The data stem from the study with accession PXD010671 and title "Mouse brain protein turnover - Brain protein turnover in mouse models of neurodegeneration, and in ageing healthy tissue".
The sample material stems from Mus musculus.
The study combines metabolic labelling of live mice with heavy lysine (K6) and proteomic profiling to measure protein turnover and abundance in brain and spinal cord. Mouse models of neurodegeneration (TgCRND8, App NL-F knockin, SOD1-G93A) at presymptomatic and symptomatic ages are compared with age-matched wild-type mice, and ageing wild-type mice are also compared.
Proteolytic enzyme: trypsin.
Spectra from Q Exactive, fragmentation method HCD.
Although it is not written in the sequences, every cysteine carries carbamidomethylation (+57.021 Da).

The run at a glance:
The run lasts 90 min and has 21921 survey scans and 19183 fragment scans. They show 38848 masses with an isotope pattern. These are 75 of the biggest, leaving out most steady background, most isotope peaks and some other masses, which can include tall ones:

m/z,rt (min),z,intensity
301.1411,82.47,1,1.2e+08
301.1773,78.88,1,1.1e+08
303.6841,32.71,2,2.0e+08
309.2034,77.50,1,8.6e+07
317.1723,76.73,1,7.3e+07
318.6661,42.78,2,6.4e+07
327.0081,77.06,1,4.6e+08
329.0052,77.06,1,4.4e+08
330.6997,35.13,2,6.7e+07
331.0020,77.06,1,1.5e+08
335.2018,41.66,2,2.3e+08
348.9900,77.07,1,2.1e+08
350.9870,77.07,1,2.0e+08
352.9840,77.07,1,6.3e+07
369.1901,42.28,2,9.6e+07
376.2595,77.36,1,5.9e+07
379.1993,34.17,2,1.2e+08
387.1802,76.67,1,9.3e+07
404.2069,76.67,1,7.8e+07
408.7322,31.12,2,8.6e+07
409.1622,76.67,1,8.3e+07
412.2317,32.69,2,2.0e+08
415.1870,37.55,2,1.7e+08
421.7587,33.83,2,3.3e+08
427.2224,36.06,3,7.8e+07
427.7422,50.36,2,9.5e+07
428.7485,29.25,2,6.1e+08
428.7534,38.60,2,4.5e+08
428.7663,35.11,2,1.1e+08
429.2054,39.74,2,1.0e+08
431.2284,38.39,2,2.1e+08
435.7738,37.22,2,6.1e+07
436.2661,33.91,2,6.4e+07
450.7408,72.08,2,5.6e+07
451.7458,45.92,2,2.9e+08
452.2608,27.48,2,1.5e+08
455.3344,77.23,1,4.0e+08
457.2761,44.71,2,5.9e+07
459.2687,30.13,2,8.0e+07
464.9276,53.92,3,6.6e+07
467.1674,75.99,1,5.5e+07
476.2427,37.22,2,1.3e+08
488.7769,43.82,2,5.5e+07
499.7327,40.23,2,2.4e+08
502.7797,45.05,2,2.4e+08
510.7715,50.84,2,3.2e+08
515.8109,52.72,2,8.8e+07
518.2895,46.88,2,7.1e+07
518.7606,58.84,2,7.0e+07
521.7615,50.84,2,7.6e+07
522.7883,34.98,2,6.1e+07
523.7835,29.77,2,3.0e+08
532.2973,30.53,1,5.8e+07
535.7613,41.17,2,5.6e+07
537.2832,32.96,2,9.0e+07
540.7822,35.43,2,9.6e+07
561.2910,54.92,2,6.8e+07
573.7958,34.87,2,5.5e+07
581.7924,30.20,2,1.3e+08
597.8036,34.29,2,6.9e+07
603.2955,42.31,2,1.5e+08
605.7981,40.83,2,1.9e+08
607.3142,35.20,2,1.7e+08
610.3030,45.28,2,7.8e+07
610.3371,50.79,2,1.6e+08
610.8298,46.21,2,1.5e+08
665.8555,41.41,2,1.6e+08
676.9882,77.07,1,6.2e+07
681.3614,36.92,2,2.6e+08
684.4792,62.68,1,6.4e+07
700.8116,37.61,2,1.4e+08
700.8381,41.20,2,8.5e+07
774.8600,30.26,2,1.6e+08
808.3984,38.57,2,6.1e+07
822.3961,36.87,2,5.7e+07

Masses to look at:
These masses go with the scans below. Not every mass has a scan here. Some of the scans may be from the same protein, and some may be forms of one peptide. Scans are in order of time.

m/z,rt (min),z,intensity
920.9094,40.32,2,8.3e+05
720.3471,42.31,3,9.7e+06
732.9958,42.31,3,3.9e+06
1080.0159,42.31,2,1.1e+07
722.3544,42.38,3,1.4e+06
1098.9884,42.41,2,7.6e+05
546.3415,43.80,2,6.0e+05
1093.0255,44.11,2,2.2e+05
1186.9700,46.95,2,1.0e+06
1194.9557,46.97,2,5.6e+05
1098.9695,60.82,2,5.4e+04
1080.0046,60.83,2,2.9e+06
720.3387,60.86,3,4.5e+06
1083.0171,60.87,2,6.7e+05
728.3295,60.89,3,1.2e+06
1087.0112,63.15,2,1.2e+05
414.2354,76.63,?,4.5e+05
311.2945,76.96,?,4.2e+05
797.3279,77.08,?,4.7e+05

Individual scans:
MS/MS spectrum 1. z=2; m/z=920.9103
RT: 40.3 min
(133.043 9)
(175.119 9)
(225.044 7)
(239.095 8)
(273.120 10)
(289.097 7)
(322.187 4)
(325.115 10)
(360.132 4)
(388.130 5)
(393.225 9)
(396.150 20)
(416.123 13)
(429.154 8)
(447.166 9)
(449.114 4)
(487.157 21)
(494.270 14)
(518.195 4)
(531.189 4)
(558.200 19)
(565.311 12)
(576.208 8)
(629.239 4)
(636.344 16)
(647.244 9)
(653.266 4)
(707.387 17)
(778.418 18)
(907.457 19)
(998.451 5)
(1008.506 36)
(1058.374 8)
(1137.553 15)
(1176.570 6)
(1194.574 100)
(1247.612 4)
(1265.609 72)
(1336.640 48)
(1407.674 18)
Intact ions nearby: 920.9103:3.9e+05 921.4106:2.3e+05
Call: ESGCAAAGETEAAAATAFR [99%]
From: Protein FAM177A1 (Fam177a1, Q8BR63)
Peak identities:
133.04,imm. C(cam)
175.12,y1+
289.10,int. GCA
322.19,y2+
360.13,int. GCAA
393.23,y3+
416.12,b4-H2O+
487.16,b5-H2O+
494.27,y4+
558.20,b6-H2O+
565.31,y5+
576.21,b6+
629.24,b7-H2O+
636.34,y6+
647.24,b7+
707.39,y7+
778.42,y8+
907.46,y9+
1008.51,y10+
1137.55,y11+
1176.57,y12-H2O+
1194.57,y12+
1247.61,y13-H2O+
1265.61,y13+
1336.64,y14+
1407.67,y15+

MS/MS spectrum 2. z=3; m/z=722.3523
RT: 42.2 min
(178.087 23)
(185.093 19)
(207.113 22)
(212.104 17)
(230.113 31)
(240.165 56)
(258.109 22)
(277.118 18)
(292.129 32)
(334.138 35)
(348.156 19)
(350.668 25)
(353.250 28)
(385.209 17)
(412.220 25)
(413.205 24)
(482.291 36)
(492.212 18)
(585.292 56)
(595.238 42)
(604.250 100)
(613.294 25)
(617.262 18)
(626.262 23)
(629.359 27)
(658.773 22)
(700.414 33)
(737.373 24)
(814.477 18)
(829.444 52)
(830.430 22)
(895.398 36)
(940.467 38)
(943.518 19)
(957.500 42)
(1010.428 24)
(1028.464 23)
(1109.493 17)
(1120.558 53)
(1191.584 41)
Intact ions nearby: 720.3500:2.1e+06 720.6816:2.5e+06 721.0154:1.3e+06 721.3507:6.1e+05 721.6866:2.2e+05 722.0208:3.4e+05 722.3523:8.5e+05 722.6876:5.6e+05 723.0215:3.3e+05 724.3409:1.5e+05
Call: QTTVSNSQQAYQEAFEISK(+6.02) [99%]
From: 14-3-3 protein beta/alpha (Ywhab, Q9CQV8)
Peak identities:
212.10,b2-H2O+
230.11,b2+
240.17,y2+
258.11,int. QE
277.12,int. FE
292.13,int. YQ
348.16,int. EAF
353.25,y3+
412.22,b4-H2O+
413.21,b4-NH3+
482.29,y4+
613.29,b6-H2O+
629.36,y5+
829.44,y7+
940.47,y8-NH3+
957.50,y8+
1028.46,b10-NH3+
1120.56,y9+
1191.58,y10+

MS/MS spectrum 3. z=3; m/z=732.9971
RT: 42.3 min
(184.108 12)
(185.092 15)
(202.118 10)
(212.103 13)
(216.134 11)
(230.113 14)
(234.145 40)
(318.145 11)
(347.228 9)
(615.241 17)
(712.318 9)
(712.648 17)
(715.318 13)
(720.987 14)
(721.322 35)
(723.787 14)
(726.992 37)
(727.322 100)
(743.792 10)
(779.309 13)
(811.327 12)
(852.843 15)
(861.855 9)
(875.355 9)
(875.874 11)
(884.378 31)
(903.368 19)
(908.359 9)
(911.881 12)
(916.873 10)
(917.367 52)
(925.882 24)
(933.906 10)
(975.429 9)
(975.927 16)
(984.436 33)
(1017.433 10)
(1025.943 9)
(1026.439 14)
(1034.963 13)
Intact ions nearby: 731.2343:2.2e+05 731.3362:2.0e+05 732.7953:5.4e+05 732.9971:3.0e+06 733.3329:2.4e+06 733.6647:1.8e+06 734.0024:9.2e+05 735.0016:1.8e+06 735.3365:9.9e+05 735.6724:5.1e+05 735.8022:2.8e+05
Call: QTTVSNSQQAYQEAFEISK, carrying a calcium ion in place of two protons (+37.947 Da) at an undetermined site [40%] / none of these [60%]
From: 14-3-3 protein beta/alpha (Ywhab, Q9CQV8), if the peptide is right
Peak identities:
202.12,a2+
212.10,b2-H2O+
216.13,y2-H2O+
230.11,b2+
234.15,y2+
347.23,y3+
726.99,prec-H2O+++
727.32,prec-NH3+++
884.38,y15++
933.91,y16++
975.43,y17-H2O++
975.93,y17-NH3++
984.44,y17++
1026.44,y18-NH3++
1034.96,y18++

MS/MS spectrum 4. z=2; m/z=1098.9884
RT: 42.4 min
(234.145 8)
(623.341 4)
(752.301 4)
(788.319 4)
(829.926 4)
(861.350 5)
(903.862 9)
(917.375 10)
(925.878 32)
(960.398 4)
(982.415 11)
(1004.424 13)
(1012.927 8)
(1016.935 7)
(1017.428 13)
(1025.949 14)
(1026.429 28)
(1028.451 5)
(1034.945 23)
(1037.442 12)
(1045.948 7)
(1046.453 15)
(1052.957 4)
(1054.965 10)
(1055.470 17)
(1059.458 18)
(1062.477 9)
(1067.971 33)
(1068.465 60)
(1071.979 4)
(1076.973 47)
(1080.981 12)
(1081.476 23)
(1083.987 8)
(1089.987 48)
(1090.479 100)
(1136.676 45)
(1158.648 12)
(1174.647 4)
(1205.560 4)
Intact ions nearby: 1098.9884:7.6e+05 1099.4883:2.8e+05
Call: no reliable match

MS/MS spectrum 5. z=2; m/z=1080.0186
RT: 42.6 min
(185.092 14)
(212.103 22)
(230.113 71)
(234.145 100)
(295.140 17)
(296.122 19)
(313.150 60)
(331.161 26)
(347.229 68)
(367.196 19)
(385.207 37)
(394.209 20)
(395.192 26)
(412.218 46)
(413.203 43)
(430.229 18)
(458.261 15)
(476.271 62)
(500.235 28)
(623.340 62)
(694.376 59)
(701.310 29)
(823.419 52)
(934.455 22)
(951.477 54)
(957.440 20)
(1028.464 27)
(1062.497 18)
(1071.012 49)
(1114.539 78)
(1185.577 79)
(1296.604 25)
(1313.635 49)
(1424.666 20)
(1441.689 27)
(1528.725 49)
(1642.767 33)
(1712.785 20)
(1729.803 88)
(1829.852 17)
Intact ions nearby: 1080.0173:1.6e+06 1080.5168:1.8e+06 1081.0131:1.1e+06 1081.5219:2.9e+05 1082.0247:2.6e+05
Against scan 2, the neutral mass is about 6.01 Da lighter. The peaks in common include scan 2's b2+. Moved by the same mass: scan 2's y3+ to 347.23, y4+ to 476.27, y5+ to 623.34, y7+ to 823.42, y8+ to 951.48.
Call: QTTVSNSQQAYQEAFEISK [99%]
From: 14-3-3 protein beta/alpha (Ywhab, Q9CQV8)
Peak identities:
212.10,b2-H2O+
230.11,b2+
234.15,y2+
313.15,b3-H2O+
331.16,b3+
347.23,y3+
412.22,b4-H2O+
413.20,b4-NH3+
430.23,b4+
458.26,y4-H2O+
476.27,y4+
500.24,b5-NH3+
623.34,y5+
694.38,y6+
701.31,b7-NH3+
823.42,y7+
934.46,y8-NH3+
951.48,y8+
1028.46,b10-NH3+
1071.01,prec-H2O++
1114.54,y9+
1185.58,y10+
1296.60,y11-NH3+
1313.64,y11+
1424.67,y12-NH3+
1441.69,y12+
1528.73,y13+
1642.77,y14+
1712.79,y15-NH3+
1729.80,y15+

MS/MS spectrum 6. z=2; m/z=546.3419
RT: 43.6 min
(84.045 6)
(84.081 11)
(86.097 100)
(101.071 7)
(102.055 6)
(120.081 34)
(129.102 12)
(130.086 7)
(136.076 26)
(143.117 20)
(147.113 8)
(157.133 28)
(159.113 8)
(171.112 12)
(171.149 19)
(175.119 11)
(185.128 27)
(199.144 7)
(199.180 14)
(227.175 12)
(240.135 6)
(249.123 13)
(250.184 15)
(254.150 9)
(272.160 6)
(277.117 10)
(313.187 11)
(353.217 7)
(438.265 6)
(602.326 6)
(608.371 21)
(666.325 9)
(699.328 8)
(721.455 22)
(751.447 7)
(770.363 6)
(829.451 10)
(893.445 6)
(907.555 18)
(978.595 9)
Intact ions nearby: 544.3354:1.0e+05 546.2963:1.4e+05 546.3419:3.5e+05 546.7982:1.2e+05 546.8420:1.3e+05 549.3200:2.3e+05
Call: IASVLGISTPK(+6.02) [99%]
From: Protein FAM177A1 (Fam177a1, Q8BR63)
Peak identities:
86.10,imm. L/I
143.12,int. LG-CO
157.13,a2+
171.11,int. LG
185.13,b2+
250.18,y2+
254.15,b3-H2O+
272.16,b3+
353.22,b4-H2O+
438.27,y4+
608.37,y6+
721.46,y7+
907.56,y9+
978.60,y10+

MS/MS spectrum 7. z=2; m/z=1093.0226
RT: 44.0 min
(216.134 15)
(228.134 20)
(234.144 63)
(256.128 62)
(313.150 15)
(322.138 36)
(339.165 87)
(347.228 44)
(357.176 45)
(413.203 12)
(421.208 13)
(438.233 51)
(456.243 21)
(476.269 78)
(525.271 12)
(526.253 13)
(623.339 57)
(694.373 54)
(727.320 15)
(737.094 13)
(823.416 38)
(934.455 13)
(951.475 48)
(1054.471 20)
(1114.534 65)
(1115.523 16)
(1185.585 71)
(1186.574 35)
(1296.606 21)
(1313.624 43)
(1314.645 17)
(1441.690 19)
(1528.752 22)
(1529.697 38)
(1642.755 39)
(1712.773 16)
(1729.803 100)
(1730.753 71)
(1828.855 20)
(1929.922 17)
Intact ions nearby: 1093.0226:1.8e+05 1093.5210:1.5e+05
Compared with scan 5, the neutral mass is about 26.01 Da heavier. The peaks in common include scan 5's y7+, y8+, y9+, y10+, y11+, y12+, y14+ and y15+. Shifted by that mass: scan 5's b2+ to 256.13, b3+ to 357.18, b4+ to 456.24.
Call: (+26.02)-QTTVSNSQQAYQEAFEISK [85%] / none of these [15%]
From: 14-3-3 protein beta/alpha (Ywhab, Q9CQV8)
Peak identities:
216.13,y2-H2O+
228.13,a2+
234.14,y2+
256.13,b2+
339.17,b3-H2O+
347.23,y3+
357.18,b3+
438.23,b4-H2O+
456.24,b4+
476.27,y4+
525.27,b5-H2O+
526.25,b5-NH3+
623.34,y5+
694.37,y6+
727.32,b7-NH3+
823.42,y7+
934.46,y8-NH3+
951.48,y8+
1054.47,b10-NH3+
1114.53,y9+
1185.59,y10+
1296.61,y11-NH3+
1313.62,y11+
1441.69,y12+
1642.76,y14+
1712.77,y15-NH3+
1729.80,y15+
1828.86,y16+
1929.92,y17+

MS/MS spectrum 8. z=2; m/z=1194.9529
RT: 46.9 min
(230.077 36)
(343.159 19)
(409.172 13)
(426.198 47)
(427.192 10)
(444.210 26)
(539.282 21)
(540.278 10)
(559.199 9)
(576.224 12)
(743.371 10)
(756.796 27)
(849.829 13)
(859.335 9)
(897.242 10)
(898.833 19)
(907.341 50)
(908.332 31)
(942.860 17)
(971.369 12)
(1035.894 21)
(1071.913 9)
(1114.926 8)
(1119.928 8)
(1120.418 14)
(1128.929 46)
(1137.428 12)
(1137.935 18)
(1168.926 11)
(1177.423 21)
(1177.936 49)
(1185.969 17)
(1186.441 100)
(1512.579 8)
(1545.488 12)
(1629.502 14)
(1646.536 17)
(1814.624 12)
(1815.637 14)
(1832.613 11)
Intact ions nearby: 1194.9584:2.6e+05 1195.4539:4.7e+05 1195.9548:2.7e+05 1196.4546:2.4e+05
Call: no peptide assigned

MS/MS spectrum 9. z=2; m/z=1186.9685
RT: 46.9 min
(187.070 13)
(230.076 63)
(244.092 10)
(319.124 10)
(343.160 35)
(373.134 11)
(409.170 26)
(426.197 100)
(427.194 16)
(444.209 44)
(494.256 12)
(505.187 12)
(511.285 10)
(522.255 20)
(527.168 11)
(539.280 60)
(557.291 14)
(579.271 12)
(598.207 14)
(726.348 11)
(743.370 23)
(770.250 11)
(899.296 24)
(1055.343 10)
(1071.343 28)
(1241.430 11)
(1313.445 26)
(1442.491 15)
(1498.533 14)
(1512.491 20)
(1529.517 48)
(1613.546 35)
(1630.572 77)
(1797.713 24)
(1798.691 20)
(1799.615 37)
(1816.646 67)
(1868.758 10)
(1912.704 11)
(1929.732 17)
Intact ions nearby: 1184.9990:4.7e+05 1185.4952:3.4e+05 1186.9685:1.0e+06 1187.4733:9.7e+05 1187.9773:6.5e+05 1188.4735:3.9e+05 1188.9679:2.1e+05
Call: unknown

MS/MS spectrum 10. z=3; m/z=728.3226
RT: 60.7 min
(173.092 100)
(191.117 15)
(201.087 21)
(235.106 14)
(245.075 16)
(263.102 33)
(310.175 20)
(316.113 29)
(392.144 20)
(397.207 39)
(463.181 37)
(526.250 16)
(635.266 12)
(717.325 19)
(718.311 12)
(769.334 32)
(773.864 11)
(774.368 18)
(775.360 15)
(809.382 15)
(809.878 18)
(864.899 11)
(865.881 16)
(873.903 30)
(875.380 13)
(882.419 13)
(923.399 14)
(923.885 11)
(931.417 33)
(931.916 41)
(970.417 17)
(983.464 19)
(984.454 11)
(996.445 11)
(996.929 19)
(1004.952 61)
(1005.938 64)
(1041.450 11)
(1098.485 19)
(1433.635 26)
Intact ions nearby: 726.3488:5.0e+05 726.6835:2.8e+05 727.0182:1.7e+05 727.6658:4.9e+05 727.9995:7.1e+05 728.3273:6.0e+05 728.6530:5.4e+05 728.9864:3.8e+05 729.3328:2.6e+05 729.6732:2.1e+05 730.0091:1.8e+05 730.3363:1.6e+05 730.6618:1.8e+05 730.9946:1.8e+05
Call: TAFDEAIAELDTLNEESYK with an aluminium ion in place of three protons (+23.958 Da); the site is not settled [90%]
From: 14-3-3 protein beta/alpha (Ywhab, Q9CQV8)
Peak identities:
173.09,b2+
201.09,int. EA
235.11,int. FD-CO
245.08,int. DE
263.10,int. FD
310.18,y2+
316.11,int. DEA
392.14,int. FDE
397.21,y3+
463.18,int. AFDE
526.25,y4+
635.27,b6+
718.31,y12++
769.33,y6+
865.88,y15-H2O++
882.42,y7+
923.40,y16-H2O++
923.89,y16-NH3++
983.46,y8+
996.93,y17-H2O++
1005.94,y17++
1041.45,y18++
1098.49,y9+

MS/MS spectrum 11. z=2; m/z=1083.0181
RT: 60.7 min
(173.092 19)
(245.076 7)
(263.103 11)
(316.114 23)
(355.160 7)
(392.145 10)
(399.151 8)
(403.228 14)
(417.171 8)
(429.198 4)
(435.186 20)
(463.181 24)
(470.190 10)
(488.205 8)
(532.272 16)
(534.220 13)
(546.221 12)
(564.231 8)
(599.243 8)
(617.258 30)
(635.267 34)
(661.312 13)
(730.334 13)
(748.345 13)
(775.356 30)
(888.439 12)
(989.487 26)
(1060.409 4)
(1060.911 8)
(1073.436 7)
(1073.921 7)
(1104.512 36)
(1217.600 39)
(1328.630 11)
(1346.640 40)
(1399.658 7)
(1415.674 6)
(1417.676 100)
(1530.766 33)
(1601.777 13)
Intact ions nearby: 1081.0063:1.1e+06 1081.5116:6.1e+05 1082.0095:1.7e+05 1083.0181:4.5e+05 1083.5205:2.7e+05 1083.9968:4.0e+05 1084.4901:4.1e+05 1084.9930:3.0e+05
Call: TAFDEAIAELDTLNEESYK(+6.02) [99%]
From: 14-3-3 protein beta/alpha (Ywhab, Q9CQV8)
Peak identities:
173.09,b2+
245.08,int. DE
263.10,int. FD
316.11,int. DEA
392.15,int. FDE
403.23,y3+
429.20,int. DEAI
435.19,b4+
463.18,int. AFDE
532.27,y4+
546.22,b5-H2O+
564.23,b5+
617.26,b6-H2O+
635.27,b6+
661.31,y5+
730.33,b7-H2O+
748.35,b7+
775.36,y6+
888.44,y7+
989.49,y8+
1104.51,y9+
1217.60,y10+
1328.63,y11-H2O+
1346.64,y11+
1399.66,y12-H2O+
1417.68,y12+
1530.77,y13+

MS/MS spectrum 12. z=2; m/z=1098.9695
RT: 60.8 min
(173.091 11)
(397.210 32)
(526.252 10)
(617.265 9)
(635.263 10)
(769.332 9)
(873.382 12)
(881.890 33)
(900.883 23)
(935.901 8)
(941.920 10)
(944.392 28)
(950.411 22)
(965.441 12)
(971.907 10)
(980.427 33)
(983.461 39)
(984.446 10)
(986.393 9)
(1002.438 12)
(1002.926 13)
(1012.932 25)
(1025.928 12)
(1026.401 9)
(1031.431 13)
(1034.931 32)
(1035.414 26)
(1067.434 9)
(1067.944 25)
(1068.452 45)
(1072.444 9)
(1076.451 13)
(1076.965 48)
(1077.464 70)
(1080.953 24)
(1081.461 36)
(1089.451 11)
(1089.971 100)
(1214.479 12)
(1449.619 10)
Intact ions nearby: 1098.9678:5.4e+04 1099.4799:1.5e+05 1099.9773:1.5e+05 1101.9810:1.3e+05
Relative to scan 10, this peptide measures about 13.98 Da heavier. Shared peaks include that scan's b2+, b6+, y3+, y4+, y6+ and y8+. Moved by the same mass, divided by the ion's charge: scan 10's y17++ to 1012.93.
Call: TAFDEAIAELDTLNEESYK plus a calcium ion in place of two protons (+37.947 Da), site not determined [90%]
From: 14-3-3 protein beta/alpha (Ywhab, Q9CQV8)
Peak identities:
173.09,b2+
397.21,y3+
526.25,y4+
617.27,b6-H2O+
635.26,b6+
769.33,y6+
873.38,y15-NH3++
881.89,y15++
965.44,y8-H2O+
983.46,y8+
986.39,b9+
1012.93,y17++
1081.46,b10-H2O+
1089.97,prec-H2O++
1214.48,b11+
1449.62,y12+

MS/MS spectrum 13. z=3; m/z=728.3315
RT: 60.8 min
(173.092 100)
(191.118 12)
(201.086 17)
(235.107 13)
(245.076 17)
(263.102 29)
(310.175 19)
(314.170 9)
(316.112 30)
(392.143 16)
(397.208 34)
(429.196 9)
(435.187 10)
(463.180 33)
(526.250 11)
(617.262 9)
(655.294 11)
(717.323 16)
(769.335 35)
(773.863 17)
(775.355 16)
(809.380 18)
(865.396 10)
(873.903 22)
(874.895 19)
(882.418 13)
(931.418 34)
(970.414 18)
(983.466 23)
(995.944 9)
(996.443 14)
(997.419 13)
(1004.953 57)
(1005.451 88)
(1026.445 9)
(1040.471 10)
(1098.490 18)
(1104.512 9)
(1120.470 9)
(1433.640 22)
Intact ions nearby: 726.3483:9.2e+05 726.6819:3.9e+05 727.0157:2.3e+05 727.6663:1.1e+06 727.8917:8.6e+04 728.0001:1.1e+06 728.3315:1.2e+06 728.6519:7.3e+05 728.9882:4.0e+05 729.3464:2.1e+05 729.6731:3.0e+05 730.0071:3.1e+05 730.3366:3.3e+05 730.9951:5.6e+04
The same precursor as scan 10 and at about the same time. Shared peaks include scan 10's b2+, y2+, y3+, y4+, y6+, y7+, y8+ and y9+.
Call: TAFDEAIAELDTLNEESYK, carrying an aluminium ion in place of three protons (+23.958 Da) at an undetermined site [90%]
From: 14-3-3 protein beta/alpha (Ywhab, Q9CQV8)
Peak identities:
173.09,b2+
310.18,y2+
314.17,int. EAI
316.11,int. DEA
392.14,int. FDE
397.21,y3+
429.20,int. DEAI
435.19,b4+
463.18,int. AFDE
526.25,y4+
655.29,y5+
769.34,y6+
865.40,y7-NH3+
874.90,y15++
882.42,y7+
983.47,y8+
997.42,y17-NH3++
1098.49,y9+

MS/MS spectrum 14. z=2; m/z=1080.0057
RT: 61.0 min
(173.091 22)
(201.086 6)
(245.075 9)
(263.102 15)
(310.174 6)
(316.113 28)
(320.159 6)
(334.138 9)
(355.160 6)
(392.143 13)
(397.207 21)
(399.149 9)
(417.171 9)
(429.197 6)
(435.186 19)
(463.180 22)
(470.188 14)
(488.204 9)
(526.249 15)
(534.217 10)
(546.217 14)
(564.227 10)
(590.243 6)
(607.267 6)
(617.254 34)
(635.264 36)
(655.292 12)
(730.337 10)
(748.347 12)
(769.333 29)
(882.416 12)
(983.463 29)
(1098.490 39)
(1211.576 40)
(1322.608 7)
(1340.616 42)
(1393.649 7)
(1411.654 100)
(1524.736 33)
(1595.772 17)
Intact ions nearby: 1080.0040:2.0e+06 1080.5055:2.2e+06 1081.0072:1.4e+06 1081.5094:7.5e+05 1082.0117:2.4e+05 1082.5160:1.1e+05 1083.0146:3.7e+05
Against scan 11, this peptide measures about 6.02 Da lighter. The peaks in common include scan 11's b2+, b4+, b5+, b6+ and b7+. Moved by the same mass: that scan's y3+ to 397.21, y4+ to 526.25, y5+ to 655.29, y6+ to 769.33, y7+ to 882.42.
Call: TAFDEAIAELDTLNEESYK [99%]
From: 14-3-3 protein beta/alpha (Ywhab, Q9CQV8)
Peak identities:
173.09,b2+
201.09,int. EA
245.08,int. DE
263.10,int. FD
310.17,y2+
316.11,int. DEA
320.16,b3+
334.14,int. AFD
392.14,int. FDE
397.21,y3+
417.17,b4-H2O+
429.20,int. DEAI
435.19,b4+
463.18,int. AFDE
526.25,y4+
546.22,b5-H2O+
564.23,b5+
607.27,a6+
617.25,b6-H2O+
635.26,b6+
655.29,y5+
730.34,b7-H2O+
748.35,b7+
769.33,y6+
882.42,y7+
983.46,y8+
1098.49,y9+
1211.58,y10+
1322.61,y11-H2O+
1340.62,y11+
1393.65,y12-H2O+
1411.65,y12+
1524.74,y13+
1595.77,y14+

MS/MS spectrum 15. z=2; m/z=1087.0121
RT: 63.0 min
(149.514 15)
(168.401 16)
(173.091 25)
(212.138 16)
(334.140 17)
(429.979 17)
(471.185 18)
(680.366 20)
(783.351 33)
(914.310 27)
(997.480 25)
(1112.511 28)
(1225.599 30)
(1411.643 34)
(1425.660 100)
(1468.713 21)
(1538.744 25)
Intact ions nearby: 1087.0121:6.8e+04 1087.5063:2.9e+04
Call: TAFDEAIAELDTLNE(+14.02)ESYK [20%] / TAFDEAIAELDTLNEE(+14.02)SYK [20%] / none of these [60%]
The doubt is over which residue is modified.
From: 14-3-3 protein beta/alpha (Ywhab, Q9CQV8), if the peptide is right
Peak identities under the best match:
173.09,b2+
334.14,int. AFD
783.35,y6+
997.48,y8+
1112.51,y9+
1225.60,y10+
1425.66,y12+
1538.74,y13+

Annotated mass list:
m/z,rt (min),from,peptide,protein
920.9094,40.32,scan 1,ESGCAAAGETEAAAATAFR,Fam177a1
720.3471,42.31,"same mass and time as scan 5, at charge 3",QTTVSNSQQAYQEAFEISK,Ywhab
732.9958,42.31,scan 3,"QTTVSNSQQAYQEAFEISK and a calcium ion in place of two protons (+37.947 Da), position not fixed by the fragments (only a guess)","Ywhab, if the peptide is right"
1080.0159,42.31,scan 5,QTTVSNSQQAYQEAFEISK,Ywhab
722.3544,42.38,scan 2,QTTVSNSQQAYQEAFEISK(+6.02),Ywhab
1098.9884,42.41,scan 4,unlabelled,-
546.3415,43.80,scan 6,IASVLGISTPK(+6.02),Fam177a1
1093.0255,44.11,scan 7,(+26.02)-QTTVSNSQQAYQEAFEISK,Ywhab
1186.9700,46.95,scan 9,unlabelled,-
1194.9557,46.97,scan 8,unlabelled,-
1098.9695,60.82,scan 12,TAFDEAIAELDTLNEESYK with a calcium ion in place of two protons (+37.947 Da) (unlocalised),Ywhab
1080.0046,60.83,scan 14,TAFDEAIAELDTLNEESYK,Ywhab
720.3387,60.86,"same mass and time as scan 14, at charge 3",TAFDEAIAELDTLNEESYK,Ywhab
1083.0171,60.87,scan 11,TAFDEAIAELDTLNEESYK(+6.02),Ywhab
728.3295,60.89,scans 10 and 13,"TAFDEAIAELDTLNEESYK and an aluminium ion in place of three protons (+23.958 Da), position not fixed by the fragments",Ywhab
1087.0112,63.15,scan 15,TAFDEAIAELDTLNE(+14.02)ESYK (only a guess),"Ywhab, if the peptide is right"
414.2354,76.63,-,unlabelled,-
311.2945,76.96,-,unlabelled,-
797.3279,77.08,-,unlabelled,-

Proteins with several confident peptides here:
- Scans 1 and 6: 2 peptides of Protein FAM177A1 (Fam177a1, Q8BR63). These scans cover residues 4-22 and 116-126 of its 207 residues.
- Scans 2, 5, 7, 10, 11, 12, 13 and 14: 2 peptides of 14-3-3 protein beta/alpha (Ywhab, Q9CQV8). These scans cover residues 141-159 and 196-214 of its 246 residues. Scans 3 and 15 may belong here too.